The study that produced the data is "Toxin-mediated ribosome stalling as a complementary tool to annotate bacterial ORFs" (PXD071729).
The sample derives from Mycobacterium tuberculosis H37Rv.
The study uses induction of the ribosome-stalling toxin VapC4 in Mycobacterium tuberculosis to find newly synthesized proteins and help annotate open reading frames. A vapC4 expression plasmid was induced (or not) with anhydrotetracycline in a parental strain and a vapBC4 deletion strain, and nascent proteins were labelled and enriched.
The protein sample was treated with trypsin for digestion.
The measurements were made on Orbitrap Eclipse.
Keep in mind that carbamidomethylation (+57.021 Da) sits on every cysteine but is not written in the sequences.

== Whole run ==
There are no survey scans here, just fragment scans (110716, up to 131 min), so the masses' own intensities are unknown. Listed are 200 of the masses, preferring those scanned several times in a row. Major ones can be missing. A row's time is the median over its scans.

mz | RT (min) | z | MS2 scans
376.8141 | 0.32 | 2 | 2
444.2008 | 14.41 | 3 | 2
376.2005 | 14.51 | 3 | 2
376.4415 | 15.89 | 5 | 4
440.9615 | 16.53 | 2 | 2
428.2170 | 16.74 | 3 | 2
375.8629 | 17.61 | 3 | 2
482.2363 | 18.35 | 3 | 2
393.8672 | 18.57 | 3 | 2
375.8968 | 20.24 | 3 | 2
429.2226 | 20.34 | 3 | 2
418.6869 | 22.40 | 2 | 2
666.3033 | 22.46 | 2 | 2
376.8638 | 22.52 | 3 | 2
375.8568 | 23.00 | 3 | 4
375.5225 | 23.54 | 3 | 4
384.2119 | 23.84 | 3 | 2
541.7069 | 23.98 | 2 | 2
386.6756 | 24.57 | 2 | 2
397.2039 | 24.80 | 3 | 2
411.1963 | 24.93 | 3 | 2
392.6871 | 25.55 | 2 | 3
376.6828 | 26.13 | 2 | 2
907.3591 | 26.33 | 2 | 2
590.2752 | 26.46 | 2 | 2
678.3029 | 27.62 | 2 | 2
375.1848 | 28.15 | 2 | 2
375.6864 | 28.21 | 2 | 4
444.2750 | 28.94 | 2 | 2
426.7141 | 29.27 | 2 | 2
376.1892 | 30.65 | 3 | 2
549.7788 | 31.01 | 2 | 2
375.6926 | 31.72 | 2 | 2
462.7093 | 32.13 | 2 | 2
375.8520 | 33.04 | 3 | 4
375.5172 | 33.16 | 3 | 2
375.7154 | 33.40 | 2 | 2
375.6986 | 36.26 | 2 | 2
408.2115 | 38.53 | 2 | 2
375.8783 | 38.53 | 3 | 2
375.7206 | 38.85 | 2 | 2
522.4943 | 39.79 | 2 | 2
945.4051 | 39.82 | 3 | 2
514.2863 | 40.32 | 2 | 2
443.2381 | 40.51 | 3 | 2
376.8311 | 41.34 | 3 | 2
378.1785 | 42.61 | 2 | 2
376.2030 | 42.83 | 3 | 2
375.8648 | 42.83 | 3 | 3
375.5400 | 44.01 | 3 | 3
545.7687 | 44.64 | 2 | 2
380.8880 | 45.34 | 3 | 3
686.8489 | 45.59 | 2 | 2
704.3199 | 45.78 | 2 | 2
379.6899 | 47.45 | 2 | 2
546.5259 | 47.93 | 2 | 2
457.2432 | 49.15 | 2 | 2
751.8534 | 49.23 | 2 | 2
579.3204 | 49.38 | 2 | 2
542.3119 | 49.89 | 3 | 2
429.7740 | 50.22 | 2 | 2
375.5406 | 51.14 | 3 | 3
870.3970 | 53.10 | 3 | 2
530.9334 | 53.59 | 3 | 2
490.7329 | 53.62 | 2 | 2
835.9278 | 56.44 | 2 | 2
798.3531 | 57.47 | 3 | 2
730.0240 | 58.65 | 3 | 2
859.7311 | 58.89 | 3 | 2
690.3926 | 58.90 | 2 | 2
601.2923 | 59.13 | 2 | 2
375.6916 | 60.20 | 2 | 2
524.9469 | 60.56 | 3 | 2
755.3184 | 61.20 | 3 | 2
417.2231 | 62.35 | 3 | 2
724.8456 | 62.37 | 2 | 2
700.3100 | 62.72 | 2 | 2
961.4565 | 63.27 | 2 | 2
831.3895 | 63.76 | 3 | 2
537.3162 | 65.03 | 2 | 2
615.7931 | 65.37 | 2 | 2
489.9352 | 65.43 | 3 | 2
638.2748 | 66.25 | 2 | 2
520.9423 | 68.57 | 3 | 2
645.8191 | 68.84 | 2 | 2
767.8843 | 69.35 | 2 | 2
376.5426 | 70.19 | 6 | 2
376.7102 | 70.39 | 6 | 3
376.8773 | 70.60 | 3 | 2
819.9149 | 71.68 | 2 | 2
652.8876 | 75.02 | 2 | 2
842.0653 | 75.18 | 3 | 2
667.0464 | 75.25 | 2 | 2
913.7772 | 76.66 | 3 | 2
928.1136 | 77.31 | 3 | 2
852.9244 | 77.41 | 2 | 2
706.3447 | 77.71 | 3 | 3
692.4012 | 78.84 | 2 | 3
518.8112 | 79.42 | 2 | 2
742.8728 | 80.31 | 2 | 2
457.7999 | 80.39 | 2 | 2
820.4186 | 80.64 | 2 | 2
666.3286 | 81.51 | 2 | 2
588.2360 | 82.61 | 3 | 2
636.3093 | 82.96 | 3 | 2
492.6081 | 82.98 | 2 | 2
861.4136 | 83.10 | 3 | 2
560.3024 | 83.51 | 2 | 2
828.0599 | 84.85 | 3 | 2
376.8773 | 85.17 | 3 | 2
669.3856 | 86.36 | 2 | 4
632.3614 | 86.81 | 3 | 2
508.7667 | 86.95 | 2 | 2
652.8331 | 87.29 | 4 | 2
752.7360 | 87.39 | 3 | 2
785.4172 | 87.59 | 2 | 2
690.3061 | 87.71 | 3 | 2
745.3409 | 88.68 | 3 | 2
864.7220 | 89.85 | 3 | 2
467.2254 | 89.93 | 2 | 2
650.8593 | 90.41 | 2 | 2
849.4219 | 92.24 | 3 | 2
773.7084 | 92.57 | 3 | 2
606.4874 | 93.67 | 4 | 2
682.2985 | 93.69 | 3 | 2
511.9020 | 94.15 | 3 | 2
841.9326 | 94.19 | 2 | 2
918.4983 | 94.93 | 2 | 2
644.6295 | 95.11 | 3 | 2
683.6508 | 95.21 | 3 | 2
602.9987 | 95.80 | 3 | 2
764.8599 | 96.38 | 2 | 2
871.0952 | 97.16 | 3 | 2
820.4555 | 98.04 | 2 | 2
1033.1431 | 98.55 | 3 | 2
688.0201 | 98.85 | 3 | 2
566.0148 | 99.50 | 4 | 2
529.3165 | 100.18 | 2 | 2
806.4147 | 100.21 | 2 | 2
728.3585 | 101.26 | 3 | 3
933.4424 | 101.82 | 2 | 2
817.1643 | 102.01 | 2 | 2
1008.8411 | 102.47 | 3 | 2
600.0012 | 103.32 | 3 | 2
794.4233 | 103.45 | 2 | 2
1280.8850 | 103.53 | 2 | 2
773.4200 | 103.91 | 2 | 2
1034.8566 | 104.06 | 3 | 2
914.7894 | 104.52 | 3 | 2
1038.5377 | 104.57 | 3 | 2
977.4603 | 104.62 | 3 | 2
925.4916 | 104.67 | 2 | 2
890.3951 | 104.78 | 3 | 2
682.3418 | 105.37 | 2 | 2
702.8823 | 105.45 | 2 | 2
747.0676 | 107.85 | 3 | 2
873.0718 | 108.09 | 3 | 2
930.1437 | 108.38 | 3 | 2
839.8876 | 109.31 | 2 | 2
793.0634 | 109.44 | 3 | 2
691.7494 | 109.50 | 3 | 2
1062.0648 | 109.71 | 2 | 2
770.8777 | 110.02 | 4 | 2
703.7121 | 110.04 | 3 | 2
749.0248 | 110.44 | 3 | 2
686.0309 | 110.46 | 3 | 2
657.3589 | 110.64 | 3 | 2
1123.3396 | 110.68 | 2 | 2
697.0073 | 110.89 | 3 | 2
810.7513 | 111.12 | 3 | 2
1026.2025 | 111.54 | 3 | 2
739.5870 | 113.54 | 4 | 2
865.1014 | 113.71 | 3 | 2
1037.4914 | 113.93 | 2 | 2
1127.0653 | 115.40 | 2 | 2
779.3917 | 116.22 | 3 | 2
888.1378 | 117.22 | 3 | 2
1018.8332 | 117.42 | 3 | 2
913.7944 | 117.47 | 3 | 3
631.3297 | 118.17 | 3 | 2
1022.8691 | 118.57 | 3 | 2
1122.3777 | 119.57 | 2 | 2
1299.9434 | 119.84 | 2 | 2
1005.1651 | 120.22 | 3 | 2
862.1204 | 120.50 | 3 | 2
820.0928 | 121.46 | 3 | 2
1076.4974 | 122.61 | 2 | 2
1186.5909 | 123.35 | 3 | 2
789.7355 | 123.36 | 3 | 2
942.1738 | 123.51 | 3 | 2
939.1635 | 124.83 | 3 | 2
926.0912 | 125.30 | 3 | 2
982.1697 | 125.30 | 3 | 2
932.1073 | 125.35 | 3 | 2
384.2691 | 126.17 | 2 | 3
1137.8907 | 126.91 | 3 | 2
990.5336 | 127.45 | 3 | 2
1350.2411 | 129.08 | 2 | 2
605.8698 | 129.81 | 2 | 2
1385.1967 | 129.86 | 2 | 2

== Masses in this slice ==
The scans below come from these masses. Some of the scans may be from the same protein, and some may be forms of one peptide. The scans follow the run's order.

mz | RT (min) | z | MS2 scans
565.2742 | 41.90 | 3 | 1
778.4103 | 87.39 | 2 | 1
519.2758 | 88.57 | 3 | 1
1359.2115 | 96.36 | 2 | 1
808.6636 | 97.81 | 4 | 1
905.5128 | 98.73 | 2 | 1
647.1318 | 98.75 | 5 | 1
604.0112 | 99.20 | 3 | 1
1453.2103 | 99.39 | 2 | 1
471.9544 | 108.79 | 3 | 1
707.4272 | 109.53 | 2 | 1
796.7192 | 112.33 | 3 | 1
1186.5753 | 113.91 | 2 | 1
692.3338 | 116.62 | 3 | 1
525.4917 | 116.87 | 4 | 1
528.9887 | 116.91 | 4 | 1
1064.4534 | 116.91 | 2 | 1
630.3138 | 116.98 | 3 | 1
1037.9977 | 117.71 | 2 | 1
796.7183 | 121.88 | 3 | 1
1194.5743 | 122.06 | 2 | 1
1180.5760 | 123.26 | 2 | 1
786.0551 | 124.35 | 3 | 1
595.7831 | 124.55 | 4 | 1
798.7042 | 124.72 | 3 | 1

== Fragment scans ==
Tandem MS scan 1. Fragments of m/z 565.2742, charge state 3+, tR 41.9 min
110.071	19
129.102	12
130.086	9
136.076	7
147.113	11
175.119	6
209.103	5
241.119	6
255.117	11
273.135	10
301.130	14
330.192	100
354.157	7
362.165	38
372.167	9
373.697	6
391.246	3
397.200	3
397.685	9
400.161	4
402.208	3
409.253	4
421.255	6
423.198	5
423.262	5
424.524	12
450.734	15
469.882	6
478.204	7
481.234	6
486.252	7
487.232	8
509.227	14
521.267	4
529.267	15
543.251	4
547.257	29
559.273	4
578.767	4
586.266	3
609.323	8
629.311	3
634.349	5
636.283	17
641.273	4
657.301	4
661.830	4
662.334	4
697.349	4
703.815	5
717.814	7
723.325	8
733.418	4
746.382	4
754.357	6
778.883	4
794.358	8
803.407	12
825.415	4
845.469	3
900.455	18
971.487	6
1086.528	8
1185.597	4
Assigned peaks:
ion	m/z
y1 +K	147.113
y3 +YI	423.262
y5 +AD	609.323
y6 +H	746.382
y6^2	373.697
y7 +G	803.407
y7^2	402.208
y8 +P	900.455
y8^2	450.734
y9 +A	971.487
y9^2	486.252
y10 +D	1086.528
y11 +V	1185.597
y12^2 +H	661.830
y13^2 +A	697.349
y14^2 +Y	778.883
b2 +HY	301.130
b3 +A	372.167
b4 +H	509.227
b4^2	255.117
b6 +VD	723.325
b6^2	362.165
b7 +A	794.358
b7^2	397.685
b10^2 +PGH	543.251
b11^2 +A	578.767
b12^2 +D	636.283
b13^2 +Y	717.814
y1-18	129.102
y1-17	130.086
y4-17	521.267
b3-18	354.157
a2	273.135
a4	481.234
prec-18^3	559.273
AH internal	209.103
AHVD internal	423.198
PGHAD internal	478.204
PGHADY internal	641.273
Imm-H	110.071
Imm-Y	136.076
y12^2+i	662.334
Call: HYAHVDAPGHADYIK
Estimated probability: 99%
Protein: Elongation factor Tu (tuf, P9WNN1)

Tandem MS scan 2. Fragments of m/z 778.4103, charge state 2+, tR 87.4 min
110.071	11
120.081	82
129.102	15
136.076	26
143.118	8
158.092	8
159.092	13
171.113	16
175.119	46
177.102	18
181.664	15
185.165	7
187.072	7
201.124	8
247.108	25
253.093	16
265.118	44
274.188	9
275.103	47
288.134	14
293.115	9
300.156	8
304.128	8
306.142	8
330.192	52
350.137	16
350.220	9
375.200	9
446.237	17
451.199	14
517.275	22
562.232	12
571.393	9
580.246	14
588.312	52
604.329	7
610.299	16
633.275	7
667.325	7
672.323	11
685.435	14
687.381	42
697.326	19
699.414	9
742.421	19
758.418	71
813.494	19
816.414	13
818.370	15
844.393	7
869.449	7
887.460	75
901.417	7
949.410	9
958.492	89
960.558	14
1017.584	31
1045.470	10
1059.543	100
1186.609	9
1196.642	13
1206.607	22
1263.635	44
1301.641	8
Assigned peaks:
ion	m/z
y5	604.329
y7 +PD	816.414
y10 +DKF	1206.607
b3 +VLH	350.220
y1-18	129.102
a2	185.165
Imm-H	110.071
Imm-F	120.081
Call: VLHDKFPDLNETK
Estimated probability: 90%
Protein: Elongation factor Tu (tuf, P9WNN1)
Looks chimeric with: EYGFTAEAVAAAAER (2+), giving y1 175.119, b2 293.115, b3 350.137, y3 375.200, y4 446.237, y5 517.275, y6 588.312, y7 687.381, y8 758.418, y9 887.460, y11 1059.543, y13 1263.635

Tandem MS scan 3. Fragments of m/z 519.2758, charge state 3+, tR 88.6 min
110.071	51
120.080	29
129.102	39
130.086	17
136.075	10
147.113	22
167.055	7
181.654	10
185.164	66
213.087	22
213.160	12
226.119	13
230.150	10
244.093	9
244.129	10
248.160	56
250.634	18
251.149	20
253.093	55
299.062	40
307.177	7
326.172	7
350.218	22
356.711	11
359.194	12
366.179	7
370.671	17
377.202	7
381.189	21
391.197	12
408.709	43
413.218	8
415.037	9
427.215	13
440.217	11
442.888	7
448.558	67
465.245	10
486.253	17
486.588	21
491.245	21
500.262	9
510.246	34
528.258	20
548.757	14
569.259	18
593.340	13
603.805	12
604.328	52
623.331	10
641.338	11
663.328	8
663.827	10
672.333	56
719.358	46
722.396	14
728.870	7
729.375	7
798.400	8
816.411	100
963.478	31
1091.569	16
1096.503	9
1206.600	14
Same neutral mass as scan 2, at another charge. Shared peaks include scan 2's b3, y5, y7 and y10.
Assigned peaks:
ion	m/z
y1 +K	147.113
y2 +T	248.160
y3 +E	377.202
y4 +N	491.245
y5 +L	604.328
y6 +D	719.358
y7 +P	816.411
y7^2	408.709
y8 +F	963.478
y9 +K	1091.569
y10 +D	1206.600
y10^2	603.805
y11^2 +H	672.333
y11^3	448.558
y12^2 +L	728.870
y12^3	486.253
b2 +VL	213.160
b3 +H	350.218
b4 +D	465.245
b5 +K	593.340
y1-18	129.102
y1-17	130.086
y2-18	230.150
y3-18	359.194
y7-18	798.400
y11-18^2	663.328
b6-18	722.396
a2	185.164
PD internal	213.087
NE internal	244.093
DK internal	244.129
LH internal	251.149
HD internal	253.093
PDL internal	326.172
LHD internal	366.179
HDK internal	381.189
DKF internal	391.197
PDLN internal	440.217
HDKF internal	528.258
PDLNE internal	569.259
Imm-H	110.071
Imm-F	120.080
y12^3+i	486.588
y11-18^2+i	663.827
y12^2+i	729.375
Call: VLHDKFPDLNETK
Estimated probability: 99%
Protein: Elongation factor Tu (tuf, P9WNN1)

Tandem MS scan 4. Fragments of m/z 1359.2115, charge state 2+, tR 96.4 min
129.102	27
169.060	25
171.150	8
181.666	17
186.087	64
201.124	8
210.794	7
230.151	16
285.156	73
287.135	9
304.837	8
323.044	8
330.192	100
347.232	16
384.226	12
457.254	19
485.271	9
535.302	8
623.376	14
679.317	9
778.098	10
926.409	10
Assigned peaks:
ion	m/z
y3 +LSK	347.232
y5 +YI	623.376
b2 +GQ	186.087
b3 +V	285.156
b4 +V	384.226
b5 +T	485.271
y1-18	129.102
b2-17	169.060
VT internal	201.124
TK internal	230.151
Call: GQVVTKPGTTTPHTEFEGQVYILSK
Estimated probability: 90%
Protein: Elongation factor Tu (tuf, P9WNN1)

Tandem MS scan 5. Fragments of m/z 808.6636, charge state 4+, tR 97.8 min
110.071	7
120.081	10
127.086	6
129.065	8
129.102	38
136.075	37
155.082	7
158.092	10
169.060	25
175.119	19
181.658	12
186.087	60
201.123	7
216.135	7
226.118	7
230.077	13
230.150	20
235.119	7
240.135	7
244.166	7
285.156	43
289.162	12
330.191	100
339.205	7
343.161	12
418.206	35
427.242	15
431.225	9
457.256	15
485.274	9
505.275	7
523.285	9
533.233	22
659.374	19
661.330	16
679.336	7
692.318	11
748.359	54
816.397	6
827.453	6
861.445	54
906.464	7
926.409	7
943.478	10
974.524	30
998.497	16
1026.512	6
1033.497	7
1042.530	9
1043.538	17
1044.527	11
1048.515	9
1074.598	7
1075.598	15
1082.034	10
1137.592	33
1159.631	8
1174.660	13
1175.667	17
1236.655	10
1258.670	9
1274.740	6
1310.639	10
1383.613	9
Relative to scan 4, this peptide measures about 514.22 Da heavier. Shared peaks include that scan's b2, b3 and b5. Shifted by that mass: that scan's y3 to 861.445 (y8 here), y5 to 1137.592 (y10 here).
Assigned peaks:
ion	m/z
y1 +R	175.119
y3 +GG	289.162
y4 +E	418.206
y5 +D	533.233
y6 +K	661.330
y7 +S	748.359
y8 +L	861.445
y8^2	431.225
y9 +I	974.524
y10 +Y	1137.592
y11 +V	1236.655
b2 +GQ	186.087
b3 +V	285.156
b5 +VT	485.274
b19^2	998.497
b2-17	169.060
a2	158.092
PG-28 internal	127.086
PG internal	155.082
VT internal	201.123
SK internal	216.135
TK internal	230.150
PH internal	235.119
Imm-H	110.071
Imm-F	120.081
Imm-Y	136.075
Call: GQVVTKPGTTTPHTEFEGQVYILSKDEGGR
Estimated probability: 90%
Protein: Elongation factor Tu (tuf, P9WNN1)

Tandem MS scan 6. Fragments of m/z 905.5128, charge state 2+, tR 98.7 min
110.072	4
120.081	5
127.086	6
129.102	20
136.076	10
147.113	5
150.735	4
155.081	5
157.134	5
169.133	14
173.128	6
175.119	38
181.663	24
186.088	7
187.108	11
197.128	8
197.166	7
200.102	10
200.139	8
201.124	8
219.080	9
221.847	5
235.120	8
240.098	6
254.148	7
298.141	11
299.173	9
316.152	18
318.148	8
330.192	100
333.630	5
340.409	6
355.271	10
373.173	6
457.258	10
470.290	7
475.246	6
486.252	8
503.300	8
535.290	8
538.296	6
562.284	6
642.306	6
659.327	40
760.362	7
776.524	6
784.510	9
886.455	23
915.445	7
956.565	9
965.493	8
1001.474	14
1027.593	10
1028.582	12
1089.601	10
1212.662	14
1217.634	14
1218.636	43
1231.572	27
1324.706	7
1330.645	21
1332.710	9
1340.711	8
Assigned peaks:
ion	m/z
y1 +R	175.119
y7	784.510
y9 +GD	956.565
y10 +A	1027.593
y12 +GQ	1212.662
y13 +Q	1340.711
b3 +KLL	355.271
b4 +D	470.290
b11-17^2	562.284
Call: KLLDQGQAGDNVGLLLR
Estimated probability: 90%
Protein: Elongation factor Tu (tuf, P9WNN1)

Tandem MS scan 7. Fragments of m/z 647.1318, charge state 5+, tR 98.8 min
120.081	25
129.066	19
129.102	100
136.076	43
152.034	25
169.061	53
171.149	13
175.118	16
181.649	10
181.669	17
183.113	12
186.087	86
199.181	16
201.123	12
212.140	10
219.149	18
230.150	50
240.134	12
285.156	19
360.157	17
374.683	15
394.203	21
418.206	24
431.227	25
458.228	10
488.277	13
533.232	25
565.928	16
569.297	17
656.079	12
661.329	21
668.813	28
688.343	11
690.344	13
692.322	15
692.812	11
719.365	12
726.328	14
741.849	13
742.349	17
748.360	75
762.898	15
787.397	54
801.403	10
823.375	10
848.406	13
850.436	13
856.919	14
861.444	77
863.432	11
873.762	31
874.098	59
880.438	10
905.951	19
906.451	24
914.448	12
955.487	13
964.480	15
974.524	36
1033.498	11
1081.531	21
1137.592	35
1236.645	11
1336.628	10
The same neutral mass as scan 5, at another charge. The peaks in common include scan 5's y5, y6, y7, y8, y8^2, y9, y10 and y11.
Assigned peaks:
ion	m/z
y1 +R	175.118
y4 +EGG	418.206
y5 +D	533.232
y6 +K	661.329
y7 +S	748.360
y7^2	374.683
y8 +L	861.444
y8^2	431.227
y9 +I	974.524
y10 +Y	1137.592
y10^2	569.297
y11 +V	1236.645
y17^2	964.480
y19^2 +PH	1081.531
y24^3	873.762
b2 +GQ	186.087
b3 +V	285.156
b17^2	905.951
b2-17	169.061
VT-18 internal	183.113
VT internal	201.123
TK-18 internal	212.140
TK internal	230.150
PGTTT internal	458.228
Imm-F	120.081
Imm-Y	136.076
y24^3+i	874.098
b17^2+i	906.451
Call: GQVVTKPGTTTPHTEFEGQVYILSKDEGGR
Estimated probability: 99%
Protein: Elongation factor Tu (tuf, P9WNN1)

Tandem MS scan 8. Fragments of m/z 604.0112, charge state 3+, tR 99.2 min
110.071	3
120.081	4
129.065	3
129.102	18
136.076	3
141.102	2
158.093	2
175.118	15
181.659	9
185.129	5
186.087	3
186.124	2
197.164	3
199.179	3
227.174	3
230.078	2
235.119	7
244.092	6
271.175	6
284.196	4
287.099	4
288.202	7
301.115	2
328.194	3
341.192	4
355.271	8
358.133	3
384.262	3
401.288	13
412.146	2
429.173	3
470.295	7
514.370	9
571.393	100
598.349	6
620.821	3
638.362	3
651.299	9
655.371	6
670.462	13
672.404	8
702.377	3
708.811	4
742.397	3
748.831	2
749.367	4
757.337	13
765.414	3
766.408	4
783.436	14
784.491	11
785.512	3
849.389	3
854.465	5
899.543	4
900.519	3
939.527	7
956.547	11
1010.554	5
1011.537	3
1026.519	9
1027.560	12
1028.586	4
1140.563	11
Same neutral mass as scan 6, in a different charge state and at about the same time. Shared peaks include that scan's b3, b4, y1, y7 and y9.
Assigned peaks:
ion	m/z
y1 +R	175.118
y2 +L	288.202
y3 +L	401.288
y4 +L	514.370
y5 +G	571.393
y6 +V	670.462
y7 +N	784.491
y8 +D	899.543
y9 +G	956.547
b3 +KLL	355.271
b4 +D	470.295
b5 +Q	598.349
b6 +G	655.371
b6^2	328.194
b7 +Q	783.436
b8 +A	854.465
b10 +GD	1026.519
b11 +N	1140.563
y1-17	158.093
y2-17	271.175
y3-17	384.262
y9-17	939.527
y10-17	1010.554
b6-17	638.362
b7-18	765.414
b7-17	766.408
AG internal	129.065
QG internal	186.087
LL-28 internal	199.179
LL internal	227.174
DN internal	230.078
DQ internal	244.092
GLL internal	284.196
GDN internal	287.099
DQG internal	301.115
AGDN internal	358.133
DQGQ internal	429.173
Call: KLLDQGQAGDNVGLLLR
Estimated probability: 99%
Protein: Elongation factor Tu (tuf, P9WNN1)

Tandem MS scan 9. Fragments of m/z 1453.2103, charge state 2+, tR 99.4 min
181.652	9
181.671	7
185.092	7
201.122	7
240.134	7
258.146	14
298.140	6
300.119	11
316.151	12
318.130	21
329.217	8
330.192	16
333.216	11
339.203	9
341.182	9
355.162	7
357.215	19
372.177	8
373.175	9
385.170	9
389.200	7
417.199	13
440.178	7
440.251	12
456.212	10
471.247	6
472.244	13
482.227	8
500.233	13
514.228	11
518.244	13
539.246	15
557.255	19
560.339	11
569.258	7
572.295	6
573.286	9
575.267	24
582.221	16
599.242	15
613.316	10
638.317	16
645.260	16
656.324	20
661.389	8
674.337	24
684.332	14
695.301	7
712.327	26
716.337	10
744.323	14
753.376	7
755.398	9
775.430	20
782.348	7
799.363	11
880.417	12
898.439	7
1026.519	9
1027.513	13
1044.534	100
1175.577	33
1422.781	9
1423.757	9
Assigned peaks:
ion	m/z
y3 +SVK	333.216
y5 +NI	560.339
y6 +T	661.389
y7 +N	775.430
y10 +PGD	1044.534
y11 +M	1175.577
b3 +TTD	318.130
b4 +V	417.199
b5 +T	518.244
b6 +G	575.267
b7 +V	674.337
y10-18	1026.519
y10-17	1027.513
b2-18	185.092
b3-18	300.119
b5-18	500.233
b6-18	557.255
b7-18	656.324
b8-18	755.398
a4	389.200
VT internal	201.122
VTG-18 internal	240.134
VTG internal	258.146
TDV-18 internal	298.140
TDV internal	316.151
VTGV internal	357.215
DVTG internal	373.175
PEGT internal	385.170
PGDNTN internal	599.242
PEGTEM internal	645.260
Call: TTDVTGVVTLPEGTEMVMPGDNTNISVK
Estimated probability: 90%
Protein: Elongation factor Tu (tuf, P9WNN1)

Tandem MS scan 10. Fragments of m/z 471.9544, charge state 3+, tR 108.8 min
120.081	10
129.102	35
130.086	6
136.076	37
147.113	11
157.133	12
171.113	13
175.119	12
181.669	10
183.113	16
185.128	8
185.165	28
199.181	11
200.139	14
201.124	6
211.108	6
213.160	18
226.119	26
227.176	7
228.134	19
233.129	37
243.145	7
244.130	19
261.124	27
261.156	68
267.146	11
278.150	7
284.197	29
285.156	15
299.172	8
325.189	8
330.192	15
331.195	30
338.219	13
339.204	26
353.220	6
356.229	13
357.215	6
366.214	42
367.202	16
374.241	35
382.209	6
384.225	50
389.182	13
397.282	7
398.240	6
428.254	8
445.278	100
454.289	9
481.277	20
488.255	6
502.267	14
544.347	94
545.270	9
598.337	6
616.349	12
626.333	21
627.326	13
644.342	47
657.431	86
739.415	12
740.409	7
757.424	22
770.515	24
Assigned peaks:
ion	m/z
y1 +K	147.113
y2 +N	261.156
y3 +L	374.241
y4 +A	445.278
y5 +V	544.347
y6 +L	657.431
y7 +I	770.515
b2 +QV	228.134
b3 +G	285.156
b4 +V	384.225
b5 +P	481.277
b6 +Y	644.342
b7 +I	757.424
y1-18	129.102
y1-17	130.086
y2-18	243.145
y2-17	244.130
y3-18	356.229
y3-17	357.215
y4-17	428.254
b2-17	211.108
b3-18	267.146
b4-18	366.214
b4-17	367.202
b6-18	626.333
b7-18	739.415
a2	200.139
a6	616.349
AL-28 internal	157.133
VA internal	171.113
AL internal	185.128
LV-28 internal	185.165
IL-28 internal	199.181
LV internal	213.160
IL internal	227.176
PY-28 internal	233.129
PY internal	261.124
LVA internal	284.197
ALN internal	299.172
VGVP internal	353.220
ILVA internal	397.282
VALN internal	398.240
Imm-Y	136.076
Call: QVGVPYILVALNK
Estimated probability: 99%
Protein: Elongation factor Tu (tuf, P9WNN1)

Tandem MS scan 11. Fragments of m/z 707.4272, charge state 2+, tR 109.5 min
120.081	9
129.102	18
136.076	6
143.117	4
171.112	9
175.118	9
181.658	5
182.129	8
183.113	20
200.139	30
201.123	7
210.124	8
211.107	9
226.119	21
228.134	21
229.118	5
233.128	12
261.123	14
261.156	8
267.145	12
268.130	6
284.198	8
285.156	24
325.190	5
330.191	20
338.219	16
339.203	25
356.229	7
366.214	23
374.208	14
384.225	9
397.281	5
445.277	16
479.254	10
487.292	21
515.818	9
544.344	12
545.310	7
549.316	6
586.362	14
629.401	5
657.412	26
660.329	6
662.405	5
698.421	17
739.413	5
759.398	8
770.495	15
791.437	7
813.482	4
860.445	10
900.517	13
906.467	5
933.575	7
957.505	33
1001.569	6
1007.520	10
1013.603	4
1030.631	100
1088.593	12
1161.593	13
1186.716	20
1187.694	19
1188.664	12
The same neutral mass as scan 10, at another charge. Shared peaks include that scan's b2, b3, b4, y2, y4 and y5.
Assigned peaks:
ion	m/z
y2 +NK	261.156
y4 +AL	445.277
y5 +V	544.344
y8 +YIL	933.575
y9 +P	1030.631
y9^2	515.818
y11 +GV	1186.716
b2 +QV	228.134
b3 +G	285.156
b4 +V	384.225
y1-18	129.102
y3-18	356.229
y9-17	1013.603
b2-18	210.124
b2-17	211.107
b3-18	267.145
b3-17	268.130
b4-18	366.214
b7-18	739.413
a2	200.139
prec-18^2	698.421
VA-28 internal	143.117
VA internal	171.112
PY-28 internal	233.128
PY internal	261.123
LVA internal	284.198
PYI internal	374.208
ILVA internal	397.281
PYIL internal	487.292
PYILV internal	586.362
Imm-Y	136.076
Call: QVGVPYILVALNK
Estimated probability: 99%
Protein: Elongation factor Tu (tuf, P9WNN1)

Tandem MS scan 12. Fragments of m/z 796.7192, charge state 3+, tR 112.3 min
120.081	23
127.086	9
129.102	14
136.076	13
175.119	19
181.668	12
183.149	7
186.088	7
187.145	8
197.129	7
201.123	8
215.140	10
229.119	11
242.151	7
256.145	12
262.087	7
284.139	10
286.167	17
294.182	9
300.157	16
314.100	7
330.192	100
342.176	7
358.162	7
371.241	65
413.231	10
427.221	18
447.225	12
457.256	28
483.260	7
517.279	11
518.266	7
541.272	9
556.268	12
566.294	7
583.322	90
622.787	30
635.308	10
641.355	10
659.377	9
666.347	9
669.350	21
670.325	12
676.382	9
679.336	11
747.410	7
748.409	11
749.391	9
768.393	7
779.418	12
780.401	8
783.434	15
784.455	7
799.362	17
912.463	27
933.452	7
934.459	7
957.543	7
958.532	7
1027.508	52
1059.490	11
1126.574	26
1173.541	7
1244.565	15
Assigned peaks:
ion	m/z
y1 +R	175.119
y3 +PV	371.241
y5 +PD	583.322
y7 +SI	783.434
y9 +DE	1027.508
y10 +V	1126.574
y5-17	566.294
b2-18	284.139
b5-18	541.272
b6-18	670.325
b7-18	799.362
b9-18	1059.490
b11-18	1244.565
VEE internal	358.162
ESIP internal	427.221
Call: W[+15.9949]VASVEELM[+15.9949]NAVDESIPDPVR
Estimated probability: 35%
Protein: Elongation factor Tu (tuf, P9WNN1), if the peptide is right

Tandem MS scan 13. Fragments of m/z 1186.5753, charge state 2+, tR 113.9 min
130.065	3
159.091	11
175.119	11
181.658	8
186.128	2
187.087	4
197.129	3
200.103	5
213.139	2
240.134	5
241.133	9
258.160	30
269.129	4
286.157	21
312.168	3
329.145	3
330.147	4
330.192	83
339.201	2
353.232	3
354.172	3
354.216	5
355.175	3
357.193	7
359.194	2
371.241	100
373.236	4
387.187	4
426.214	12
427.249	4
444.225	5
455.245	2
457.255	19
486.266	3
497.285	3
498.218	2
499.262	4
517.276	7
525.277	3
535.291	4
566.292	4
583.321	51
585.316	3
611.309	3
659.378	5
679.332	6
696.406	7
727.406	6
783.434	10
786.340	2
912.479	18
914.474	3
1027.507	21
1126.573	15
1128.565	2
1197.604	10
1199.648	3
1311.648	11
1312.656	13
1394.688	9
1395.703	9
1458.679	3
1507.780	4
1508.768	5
Assigned peaks:
ion	m/z
y1 +R	175.119
y3 +PV	371.241
y4 +D	486.266
y5 +P	583.321
y6 +I	696.406
y7 +S	783.434
y8 +E	912.479
y9 +D	1027.507
y10 +V	1126.573
y11 +A	1197.604
y12 +N	1311.648
y13 +M[+15.9949]	1458.679
b2 +WV	286.157
b3 +A	357.193
b4 +S	444.225
b8	914.474
y3-18	353.232
y3-17	354.216
y5-17	566.292
y13-64	1394.688
y14-64	1507.780
b4-18	426.214
b5-18	525.277
a2	258.160
PV internal	197.129
ASVE internal	387.187
Imm-W	159.091
y12+i	1312.656
y13-64+i	1395.703
Call: WVASVEELM[+15.9949]NAVDESIPDPVR
Estimated probability: 99%
Protein: Elongation factor Tu (tuf, P9WNN1)

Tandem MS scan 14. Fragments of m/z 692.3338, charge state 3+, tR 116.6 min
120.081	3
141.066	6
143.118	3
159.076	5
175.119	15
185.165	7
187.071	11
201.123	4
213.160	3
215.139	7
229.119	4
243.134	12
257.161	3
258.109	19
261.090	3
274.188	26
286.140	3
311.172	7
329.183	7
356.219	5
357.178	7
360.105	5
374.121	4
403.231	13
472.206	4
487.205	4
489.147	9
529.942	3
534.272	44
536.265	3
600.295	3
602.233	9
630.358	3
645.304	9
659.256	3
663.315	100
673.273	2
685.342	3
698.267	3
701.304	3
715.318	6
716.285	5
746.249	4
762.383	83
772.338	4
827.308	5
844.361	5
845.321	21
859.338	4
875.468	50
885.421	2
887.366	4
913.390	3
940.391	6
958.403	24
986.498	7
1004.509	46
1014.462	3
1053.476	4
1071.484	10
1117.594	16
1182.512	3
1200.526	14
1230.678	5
Assigned peaks:
ion	m/z
y1 +R	175.119
y2 +V	274.188
y3 +E	403.231
y4 +M	534.272
y5 +E	663.315
y6 +V	762.383
y7 +L	875.468
y8 +E	1004.509
y9 +L	1117.594
y10 +L	1230.678
b2 +AD	187.071
b3 +A	258.109
b4 +V	357.178
b5 +D	472.206
b8 +DEE	845.321
b9 +L	958.403
b10 +L	1071.484
b11 +E	1200.526
y2-17	257.161
y5-18	645.304
y8-18	986.498
b7-18	698.267
b8-18	827.308
b9-18	940.391
b10-18	1053.476
b11-18	1182.512
a2	159.076
a4	329.183
LV-28 internal	185.165
VE-28 internal	201.123
LV internal	213.160
EL-28 internal	215.139
VE internal	229.119
EL internal	243.134
EM internal	261.090
DAV internal	286.140
ELL internal	356.219
DDE internal	360.105
DEE internal	374.121
DEEL internal	487.205
DDEE internal	489.147
Call: ADAVDDEELLELVEMEVR
Estimated probability: 99%
Protein: Elongation factor Tu (tuf, P9WNN1)

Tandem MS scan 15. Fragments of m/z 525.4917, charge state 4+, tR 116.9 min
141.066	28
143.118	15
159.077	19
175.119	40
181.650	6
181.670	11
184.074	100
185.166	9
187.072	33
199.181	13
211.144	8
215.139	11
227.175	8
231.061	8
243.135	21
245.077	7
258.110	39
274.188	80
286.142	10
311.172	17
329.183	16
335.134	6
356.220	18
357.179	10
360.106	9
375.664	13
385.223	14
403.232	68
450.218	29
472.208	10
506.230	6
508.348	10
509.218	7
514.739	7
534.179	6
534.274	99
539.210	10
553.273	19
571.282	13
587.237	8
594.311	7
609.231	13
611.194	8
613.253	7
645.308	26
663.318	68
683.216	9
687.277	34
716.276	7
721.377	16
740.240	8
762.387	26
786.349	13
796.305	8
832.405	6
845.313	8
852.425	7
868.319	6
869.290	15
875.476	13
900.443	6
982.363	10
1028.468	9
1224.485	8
Against scan 14, this peptide measures about 23.96 Da heavier. Recurring here: scan 14's b8, y1, y2, y3, y4, y5, y6 and y7. Shifted by that mass: that scan's b11 to 1224.485, y8 to 1028.468.
Assigned peaks:
ion	m/z
y1 +R	175.119
y2 +V	274.188
y3 +E	403.232
y4 +M	534.274
y5 +E	663.318
y6 +V	762.387
y7 +L	875.476
y8 +E[+23.9581]	1028.468
y8^2	514.739
y9^2 +L	571.282
b2 +AD	187.072
b3 +A	258.110
b4 +V	357.179
b5 +D	472.208
b6 +D	587.237
b7 +E	716.276
b8 +E	845.313
b11 +LLE[+23.9581]	1224.485
y3-18	385.223
y5-18	645.308
y8-17^2	506.230
a2	159.077
a4	329.183
LL-28 internal	199.181
EL-28 internal	215.139
LL internal	227.175
DD internal	231.061
EL internal	243.135
DE internal	245.077
DAV internal	286.142
ELL internal	356.220
DDE internal	360.106
ELLE[+23.9581] internal	509.218
Call: ADAVDDEELLELVEMEVR with an aluminium ion in place of three protons (+23.958 Da) (unlocalised)
Estimated probability: 90%
Protein: Elongation factor Tu (tuf, P9WNN1)

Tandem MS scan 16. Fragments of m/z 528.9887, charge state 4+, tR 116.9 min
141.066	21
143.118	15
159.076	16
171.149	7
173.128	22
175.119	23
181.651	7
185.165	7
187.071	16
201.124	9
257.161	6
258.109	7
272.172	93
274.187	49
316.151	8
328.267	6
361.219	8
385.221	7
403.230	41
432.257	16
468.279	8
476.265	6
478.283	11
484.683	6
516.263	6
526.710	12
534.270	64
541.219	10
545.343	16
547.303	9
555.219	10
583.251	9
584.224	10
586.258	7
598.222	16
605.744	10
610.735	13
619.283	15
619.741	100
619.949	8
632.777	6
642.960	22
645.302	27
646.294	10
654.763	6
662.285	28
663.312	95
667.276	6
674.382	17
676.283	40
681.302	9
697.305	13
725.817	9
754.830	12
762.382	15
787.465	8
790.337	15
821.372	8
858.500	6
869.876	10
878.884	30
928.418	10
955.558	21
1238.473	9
Compared with scan 14, this peptide measures about 37.95 Da heavier. The peaks in common include scan 14's b2, b3, y1, y2, y3, y4, y5 and y6. Moved by the same mass: that scan's b11 to 1238.473.
Assigned peaks:
ion	m/z
y1 +R	175.119
y2 +V	274.187
y3 +E	403.230
y4 +M	534.270
y5 +E	663.312
y6 +V	762.382
y13^2	821.372
y14^2 +D	878.884
y15^2 +V	928.418
b2 +AD	187.071
b3 +A	258.109
b11	1238.473
y2-17	257.161
y3-18	385.221
y4-18	516.263
y5-18	645.302
y14-18^2	869.876
a2	159.076
Call: ADAVDDEELLELVEMEVR plus a calcium ion in place of two protons (+37.947 Da), site not determined
Estimated probability: 90%
Protein: Elongation factor Tu (tuf, P9WNN1)

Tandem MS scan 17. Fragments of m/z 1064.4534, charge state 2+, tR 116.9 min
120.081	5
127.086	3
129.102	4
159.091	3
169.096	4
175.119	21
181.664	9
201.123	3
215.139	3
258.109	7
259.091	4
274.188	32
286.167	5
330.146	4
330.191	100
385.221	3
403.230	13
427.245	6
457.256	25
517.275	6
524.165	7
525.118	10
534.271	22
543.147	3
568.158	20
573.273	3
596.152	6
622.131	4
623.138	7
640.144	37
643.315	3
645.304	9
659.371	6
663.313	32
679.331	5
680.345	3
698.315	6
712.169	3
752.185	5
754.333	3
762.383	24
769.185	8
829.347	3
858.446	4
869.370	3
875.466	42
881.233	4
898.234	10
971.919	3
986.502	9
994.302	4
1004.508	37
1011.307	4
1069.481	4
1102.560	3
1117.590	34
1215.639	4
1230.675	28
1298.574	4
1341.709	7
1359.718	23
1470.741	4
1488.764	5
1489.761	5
Relative to scan 14, this peptide measures about 52.91 Da heavier. Shared peaks include that scan's y3, y4, y5, y6, y7, y8, y9 and y10. Shifted by that mass: that scan's b5 to 525.118, b8 to 898.234, b9 to 1011.307.
Assigned peaks:
ion	m/z
y1 +R	175.119
y2 +V	274.188
y3 +E	403.230
y4 +M	534.271
y5 +E	663.313
y6 +V	762.383
y7 +L	875.466
y8 +E	1004.508
y9 +L	1117.590
y10 +L	1230.675
y11 +E	1359.718
y12 +E	1488.764
b3 +ADA	258.109
b5 +VD[+52.9115]	525.118
b6 +D	640.144
b7 +E	769.185
b8 +E	898.234
b9 +L	1011.307
y3-18	385.221
y5-18	645.304
y7-17	858.446
y8-18	986.502
y11-18	1341.709
y12-18	1470.741
b6-18	622.131
EE internal	259.091
y12+i	1489.761
Call: ADAVDDEELLELVEMEVR, carrying an iron(III) ion in place of three protons (+52.911 Da) at an undetermined site
Estimated probability: 90%
Protein: Elongation factor Tu (tuf, P9WNN1)

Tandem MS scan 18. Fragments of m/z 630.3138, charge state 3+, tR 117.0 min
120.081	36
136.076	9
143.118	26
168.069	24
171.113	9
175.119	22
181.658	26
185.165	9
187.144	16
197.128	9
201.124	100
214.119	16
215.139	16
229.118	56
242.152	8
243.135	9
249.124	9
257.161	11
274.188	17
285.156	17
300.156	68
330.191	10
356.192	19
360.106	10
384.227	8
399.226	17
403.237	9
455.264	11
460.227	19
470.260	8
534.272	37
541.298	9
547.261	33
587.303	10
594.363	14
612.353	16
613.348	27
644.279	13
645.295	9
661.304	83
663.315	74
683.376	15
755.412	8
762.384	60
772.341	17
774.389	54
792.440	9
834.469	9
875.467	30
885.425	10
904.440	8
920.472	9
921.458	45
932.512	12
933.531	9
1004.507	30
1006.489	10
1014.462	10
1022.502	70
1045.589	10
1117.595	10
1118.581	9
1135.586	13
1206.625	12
Relative to scan 14, the neutral mass is about 186.06 Da lighter. The peaks in common include that scan's y2, y3, y4, y5, y6, y7, y8 and y9. Moved by the same mass: that scan's b4 to 171.113 (b2 here), b9 to 772.341 (b7 here), b10 to 885.425 (b8 here), b11 to 1014.462 (b9 here).
Assigned peaks:
ion	m/z
y1 +R	175.119
y2 +V	274.188
y3 +E	403.237
y4 +M	534.272
y5 +E	663.315
y6 +V	762.384
y7 +L	875.467
y8 +E	1004.507
y9 +L	1117.595
b2 +AV	171.113
b7	772.341
b8 +L	885.425
b9 +E	1014.462
y2-17	257.161
y5-18	645.295
a2	143.118
DDE internal	360.106
Call: AVDDEELLELVEMEVR
Estimated probability: 99%
Protein: Elongation factor Tu (tuf, P9WNN1)

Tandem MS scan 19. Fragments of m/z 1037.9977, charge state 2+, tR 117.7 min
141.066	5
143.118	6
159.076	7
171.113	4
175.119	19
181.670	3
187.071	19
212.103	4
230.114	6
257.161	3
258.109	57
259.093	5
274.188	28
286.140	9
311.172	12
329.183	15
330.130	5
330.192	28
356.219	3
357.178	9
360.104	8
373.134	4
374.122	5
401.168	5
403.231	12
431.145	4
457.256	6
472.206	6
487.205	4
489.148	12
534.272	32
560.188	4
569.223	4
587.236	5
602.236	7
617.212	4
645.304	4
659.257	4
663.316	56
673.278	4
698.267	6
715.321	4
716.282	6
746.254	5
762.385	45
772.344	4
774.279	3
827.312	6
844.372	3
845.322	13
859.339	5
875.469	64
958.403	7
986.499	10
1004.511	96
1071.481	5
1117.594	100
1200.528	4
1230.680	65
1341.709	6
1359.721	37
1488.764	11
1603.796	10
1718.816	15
The same neutral mass as scan 14, at another charge. Shared peaks include that scan's y3, y4, y5, y6, y7, y8, y9 and y10.
Assigned peaks:
ion	m/z
y1 +R	175.119
y2 +V	274.188
y3 +E	403.231
y4 +M	534.272
y5 +E	663.316
y6 +V	762.385
y7 +L	875.469
y8 +E	1004.511
y9 +L	1117.594
y10 +L	1230.680
y11 +E	1359.721
y12 +E	1488.764
y13 +D	1603.796
y14 +D	1718.816
b2 +AD	187.071
b3 +A	258.109
b4 +V	357.178
b5 +D	472.206
b6 +D	587.236
b7 +E	716.282
b8 +E	845.322
b9 +L	958.403
b10 +L	1071.481
b11 +E	1200.528
y2-17	257.161
y5-18	645.304
y8-18	986.499
y11-18	1341.709
b6-18	569.223
b7-18	698.267
b8-18	827.312
a2	159.076
a3	230.114
a4	329.183
AV-28 internal	143.118
AV internal	171.113
EE internal	259.093
DAV internal	286.140
VDD internal	330.130
ELL internal	356.219
DDE internal	360.104
DEE internal	374.122
DAVD internal	401.168
DEEL internal	487.205
DDEE internal	489.148
Call: ADAVDDEELLELVEMEVR
Estimated probability: 99%
Protein: Elongation factor Tu (tuf, P9WNN1)

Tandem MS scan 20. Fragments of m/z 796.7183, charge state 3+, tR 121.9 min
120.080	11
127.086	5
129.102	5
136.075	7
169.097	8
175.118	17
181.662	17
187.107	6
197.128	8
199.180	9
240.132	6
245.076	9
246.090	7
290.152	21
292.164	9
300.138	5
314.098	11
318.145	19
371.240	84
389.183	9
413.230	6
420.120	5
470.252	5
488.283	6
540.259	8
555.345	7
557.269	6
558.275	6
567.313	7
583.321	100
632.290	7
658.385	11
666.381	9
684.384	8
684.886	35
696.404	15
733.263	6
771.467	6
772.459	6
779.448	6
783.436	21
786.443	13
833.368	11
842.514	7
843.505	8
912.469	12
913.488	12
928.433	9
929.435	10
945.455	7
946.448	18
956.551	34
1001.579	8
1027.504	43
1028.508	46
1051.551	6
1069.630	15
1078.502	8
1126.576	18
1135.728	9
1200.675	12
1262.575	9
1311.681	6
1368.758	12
Relative to scan 13, the neutral mass is about 16.00 Da heavier. Recurring here: that scan's y1, y3, y5, y6, y7, y8, y9 and y10.
Assigned peaks:
ion	m/z
y1 +R	175.118
y3 +PV	371.240
y5 +PD	583.321
y5^2	292.164
y6 +I	696.404
y7 +S	783.436
y8 +E	912.469
y9 +D	1027.504
y10 +V	1126.576
b2 +W[+31.9898]V	318.145
b3 +A	389.183
b7	833.368
b8 +L	946.448
b11 +MNA	1262.575
b2-18	300.138
b5-18	557.269
b8-18	928.433
a2	290.152
SV-18 internal	169.097
SV internal	187.107
PV internal	197.128
DE internal	245.076
MN internal	246.090
b8-18+i	929.435
y9+i	1028.508
Call: W[+31.9898]VASVEELMNAVDESIPDPVR
Estimated probability: 90%
Protein: Elongation factor Tu (tuf, P9WNN1)

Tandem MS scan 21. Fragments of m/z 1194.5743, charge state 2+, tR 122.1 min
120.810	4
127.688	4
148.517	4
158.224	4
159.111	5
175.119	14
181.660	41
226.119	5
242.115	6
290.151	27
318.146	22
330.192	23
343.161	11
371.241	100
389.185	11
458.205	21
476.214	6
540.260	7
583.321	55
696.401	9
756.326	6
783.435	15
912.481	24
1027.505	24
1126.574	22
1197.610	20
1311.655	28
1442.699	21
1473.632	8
The same neutral mass as scan 20, in a different charge state and at about the same time. Recurring here: that scan's y1, y3, y5, y6, y7, y8, y9 and y10.
Assigned peaks:
ion	m/z
y1 +R	175.119
y3 +PV	371.241
y5 +PD	583.321
y6 +I	696.401
y7 +S	783.435
y8 +E	912.481
y9 +D	1027.505
y10 +V	1126.574
y11 +A	1197.610
y12 +N	1311.655
y13 +M	1442.699
b2 +W[+31.9898]V	318.146
b3 +A	389.185
b4 +S	476.214
b4-18	458.205
a2	290.151
Call: W[+31.9898]VASVEELMNAVDESIPDPVR
Estimated probability: 90%
Protein: Elongation factor Tu (tuf, P9WNN1)

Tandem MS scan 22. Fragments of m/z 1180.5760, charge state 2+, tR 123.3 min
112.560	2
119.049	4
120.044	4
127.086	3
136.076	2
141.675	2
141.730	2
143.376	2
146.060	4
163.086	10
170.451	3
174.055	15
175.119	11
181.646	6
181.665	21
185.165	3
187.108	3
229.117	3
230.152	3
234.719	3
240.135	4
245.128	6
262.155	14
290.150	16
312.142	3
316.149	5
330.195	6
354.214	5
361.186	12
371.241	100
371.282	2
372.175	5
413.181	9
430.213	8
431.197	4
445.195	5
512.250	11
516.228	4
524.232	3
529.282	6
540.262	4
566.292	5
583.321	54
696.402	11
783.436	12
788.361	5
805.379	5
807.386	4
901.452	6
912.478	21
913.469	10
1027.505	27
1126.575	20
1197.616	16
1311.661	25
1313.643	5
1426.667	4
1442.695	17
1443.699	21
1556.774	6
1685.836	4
Relative to scan 13, the neutral mass is about 12.00 Da lighter. Shared peaks include that scan's y5, y6, y7, y8, y9, y10, y11 and y12.
Assigned peaks:
ion	m/z
y1 +R	175.119
y3 +PV	371.241
y5 +PD	583.321
y6 +I	696.402
y7 +S	783.436
y8 +E	912.478
y9 +D	1027.505
y10 +V	1126.575
y11 +A	1197.616
y12 +N	1311.661
y13 +M	1442.695
b2 +W[+3.9949]V	290.150
b3 +A	361.186
b7	805.379
y3-17	354.214
y5-17	566.292
b4-18	430.213
b5-18	529.282
a1	163.086
a2	262.155
SV internal	187.108
VE internal	229.117
SVE internal	316.149
EEL internal	372.175
SVEE internal	445.195
y13+i	1443.699
Call: W[+3.9949]VASVEELMNAVDESIPDPVR
Estimated probability: 90%
Protein: Elongation factor Tu (tuf, P9WNN1)

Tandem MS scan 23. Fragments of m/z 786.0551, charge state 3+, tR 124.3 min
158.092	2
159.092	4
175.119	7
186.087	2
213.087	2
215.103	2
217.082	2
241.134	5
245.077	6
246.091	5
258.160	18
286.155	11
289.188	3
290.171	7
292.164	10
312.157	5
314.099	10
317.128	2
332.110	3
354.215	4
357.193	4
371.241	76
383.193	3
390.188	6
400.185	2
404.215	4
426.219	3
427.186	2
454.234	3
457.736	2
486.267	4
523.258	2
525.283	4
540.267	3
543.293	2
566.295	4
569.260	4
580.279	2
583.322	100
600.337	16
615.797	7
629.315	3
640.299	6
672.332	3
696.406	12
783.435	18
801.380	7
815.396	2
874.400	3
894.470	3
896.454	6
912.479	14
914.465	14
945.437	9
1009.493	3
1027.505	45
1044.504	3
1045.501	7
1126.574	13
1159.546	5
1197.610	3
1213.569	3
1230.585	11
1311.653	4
Against scan 22, this peptide measures about 3.99 Da lighter. The peaks in common include that scan's y5, y6, y7, y8, y9, y10, y11 and y12. Shifted by that mass: that scan's b2 to 286.155, b3 to 357.193, b7 to 801.380.
Assigned peaks:
ion	m/z
y1 +R	175.119
y3 +PV	371.241
y4 +D	486.267
y5 +P	583.322
y5^2	292.164
y6 +I	696.406
y7 +S	783.435
y8 +E	912.479
y9 +D	1027.505
y10 +V	1126.574
y11 +A	1197.610
y12 +N	1311.653
b2 +WV	286.155
b3 +A	357.193
b5 +SV	543.293
b6 +E	672.332
b7 +E	801.380
b8 +L	914.465
b9 +M	1045.501
b10 +N	1159.546
b11 +A	1230.585
y1-17	158.092
y3-17	354.215
y5-17	566.295
y8-18	894.470
y9-18	1009.493
b5-18	525.283
b8-18	896.454
a2	258.160
NA internal	186.087
PD internal	213.087
VD internal	215.103
ES internal	217.082
DE internal	245.077
MN internal	246.091
DPV internal	312.157
DES-18 internal	314.099
MNA internal	317.128
DES internal	332.110
NAVD internal	400.185
Imm-W	159.092
Call: WVASVEELMNAVDESIPDPVR
Estimated probability: 99%
Protein: Elongation factor Tu (tuf, P9WNN1)

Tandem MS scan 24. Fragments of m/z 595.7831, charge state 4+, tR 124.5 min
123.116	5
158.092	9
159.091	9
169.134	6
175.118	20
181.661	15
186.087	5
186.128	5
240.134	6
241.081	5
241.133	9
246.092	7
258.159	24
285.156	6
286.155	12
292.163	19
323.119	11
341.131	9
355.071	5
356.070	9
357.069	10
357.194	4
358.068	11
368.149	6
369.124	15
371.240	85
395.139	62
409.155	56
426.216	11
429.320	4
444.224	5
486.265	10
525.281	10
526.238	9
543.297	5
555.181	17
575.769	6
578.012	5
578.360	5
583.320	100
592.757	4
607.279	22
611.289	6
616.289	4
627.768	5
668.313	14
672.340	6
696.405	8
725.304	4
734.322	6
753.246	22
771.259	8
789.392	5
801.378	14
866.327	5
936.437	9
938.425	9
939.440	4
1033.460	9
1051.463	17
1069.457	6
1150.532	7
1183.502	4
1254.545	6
Relative to scan 23, the neutral mass is about 23.96 Da heavier. Shared peaks include that scan's b6, b7, y1, y3, y4, y5, y5^2 and y6. Moved by the same mass: that scan's y8 to 936.437, y9 to 1051.463, y10 to 1150.532.
Assigned peaks:
ion	m/z
y1 +R	175.118
y3 +PV	371.240
y4 +D	486.265
y5 +P	583.320
y5^2	292.163
y6 +I	696.405
y8 +E[+23.9581]S	936.437
y9 +D	1051.463
y9^2	526.238
y10 +V	1150.532
y10^2	575.769
y11^2 +A	611.289
y12^2 +N	668.313
b2 +WV	286.155
b3 +A	357.194
b4 +S	444.224
b5 +V	543.297
b6 +E	672.340
b7 +E	801.378
y1-17	158.092
y9-18	1033.460
b4-18	426.216
b5-18	525.281
a2	258.159
NA internal	186.087
MN internal	246.092
NAV internal	285.156
Imm-W	159.091
Call: WVASVEELMNAVDESIPDPVR with an aluminium ion in place of three protons (+23.958 Da) (unlocalised)
Estimated probability: 90%
Protein: Elongation factor Tu (tuf, P9WNN1)

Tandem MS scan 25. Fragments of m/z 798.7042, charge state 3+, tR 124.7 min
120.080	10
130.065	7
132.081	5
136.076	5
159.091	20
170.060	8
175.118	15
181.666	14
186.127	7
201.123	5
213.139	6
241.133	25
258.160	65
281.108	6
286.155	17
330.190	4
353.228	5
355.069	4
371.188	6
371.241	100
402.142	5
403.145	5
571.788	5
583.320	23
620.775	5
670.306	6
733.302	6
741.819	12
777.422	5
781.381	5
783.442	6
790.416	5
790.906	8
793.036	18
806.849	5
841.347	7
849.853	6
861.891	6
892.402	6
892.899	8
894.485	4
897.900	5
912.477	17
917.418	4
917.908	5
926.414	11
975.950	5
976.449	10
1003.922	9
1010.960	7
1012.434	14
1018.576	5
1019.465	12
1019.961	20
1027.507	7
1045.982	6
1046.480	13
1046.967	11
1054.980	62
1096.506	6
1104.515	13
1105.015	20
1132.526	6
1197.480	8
Compared with scan 23, the neutral mass is about 37.95 Da heavier. Shared peaks include scan 23's b2, y1, y3, y5, y7, y8 and y9. Moved by the same mass: that scan's b10 to 1197.480.
Assigned peaks:
ion	m/z
y1 +R	175.118
y3 +PV	371.241
y3^2	186.127
y5 +PD	583.320
y7 +SI	783.442
y8 +E	912.477
y9 +D	1027.507
y15^2	861.891
y16^2 +E	926.414
y17^2 +V	975.950
y18^2 +S	1019.465
y19^2 +A	1054.980
y20^2 +V	1104.515
b2 +WV	286.155
b10	1197.480
y3-18	353.228
y8-18	894.485
y16-18^2	917.418
y16-17^2	917.908
y18-17^2	1010.960
y19-18^2	1045.982
y19-17^2	1046.480
a2	258.160
prec-17^3	793.036
SI internal	201.123
Imm-W	159.091
y17^2+i	976.449
y18^2+i	1019.961
y20^2+i	1105.015
Call: WVASVEELMNAVDESIPDPVR, carrying a calcium ion in place of two protons (+37.947 Da) at an undetermined site
Estimated probability: 90%
Protein: Elongation factor Tu (tuf, P9WNN1)

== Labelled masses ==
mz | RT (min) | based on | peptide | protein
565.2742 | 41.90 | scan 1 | HYAHVDAPGHADYIK | tuf
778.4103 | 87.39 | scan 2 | VLHDKFPDLNETK | tuf
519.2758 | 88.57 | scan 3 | VLHDKFPDLNETK | tuf
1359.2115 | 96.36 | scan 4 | GQVVTKPGTTTPHTEFEGQVYILSK | tuf
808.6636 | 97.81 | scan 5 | GQVVTKPGTTTPHTEFEGQVYILSKDEGGR | tuf
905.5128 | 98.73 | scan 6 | KLLDQGQAGDNVGLLLR | tuf
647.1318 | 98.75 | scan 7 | GQVVTKPGTTTPHTEFEGQVYILSKDEGGR | tuf
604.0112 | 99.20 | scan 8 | KLLDQGQAGDNVGLLLR | tuf
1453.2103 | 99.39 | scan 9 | TTDVTGVVTLPEGTEMVMPGDNTNISVK | tuf
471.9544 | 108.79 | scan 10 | QVGVPYILVALNK | tuf
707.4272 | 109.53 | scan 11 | QVGVPYILVALNK | tuf
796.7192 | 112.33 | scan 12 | W[+15.9949]VASVEELM[+15.9949]NAVDESIPDPVR (only a guess) | tuf, if the peptide is right
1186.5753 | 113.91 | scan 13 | WVASVEELM[+15.9949]NAVDESIPDPVR | tuf
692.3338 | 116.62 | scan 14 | ADAVDDEELLELVEMEVR | tuf
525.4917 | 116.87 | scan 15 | ADAVDDEELLELVEMEVR plus an aluminium ion in place of three protons (+23.958 Da), site not determined | tuf
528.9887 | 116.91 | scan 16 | ADAVDDEELLELVEMEVR plus a calcium ion in place of two protons (+37.947 Da), site not determined | tuf
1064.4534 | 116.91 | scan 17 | ADAVDDEELLELVEMEVR with an iron(III) ion in place of three protons (+52.911 Da) (unlocalised) | tuf
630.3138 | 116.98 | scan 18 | AVDDEELLELVEMEVR | tuf
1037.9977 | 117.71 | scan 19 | ADAVDDEELLELVEMEVR | tuf
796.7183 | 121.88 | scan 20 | W[+31.9898]VASVEELMNAVDESIPDPVR | tuf
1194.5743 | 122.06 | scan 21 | W[+31.9898]VASVEELMNAVDESIPDPVR | tuf
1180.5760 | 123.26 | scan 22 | W[+3.9949]VASVEELMNAVDESIPDPVR | tuf
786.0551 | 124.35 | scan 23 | WVASVEELMNAVDESIPDPVR | tuf
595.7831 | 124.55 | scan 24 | WVASVEELMNAVDESIPDPVR + an aluminium ion in place of three protons (+23.958 Da) (site open) | tuf
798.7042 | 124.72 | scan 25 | WVASVEELMNAVDESIPDPVR with a calcium ion in place of two protons (+37.947 Da); the site is not settled | tuf

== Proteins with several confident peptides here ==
- Scans 1, 2, 3, 4, 5, 6, 7, 8, 9, 10, 11, 13, 14, 15, 16, 17, 18, 19, 20, 21, 22, 23, 24 and 25: 10 peptides of Elongation factor Tu (tuf, P9WNN1). These scans cover residues 35-47, 78-92, 127-157, 186-206, 266-282, 292-321 and 337-364 of its 396 residues. Scan 12 may belong here too.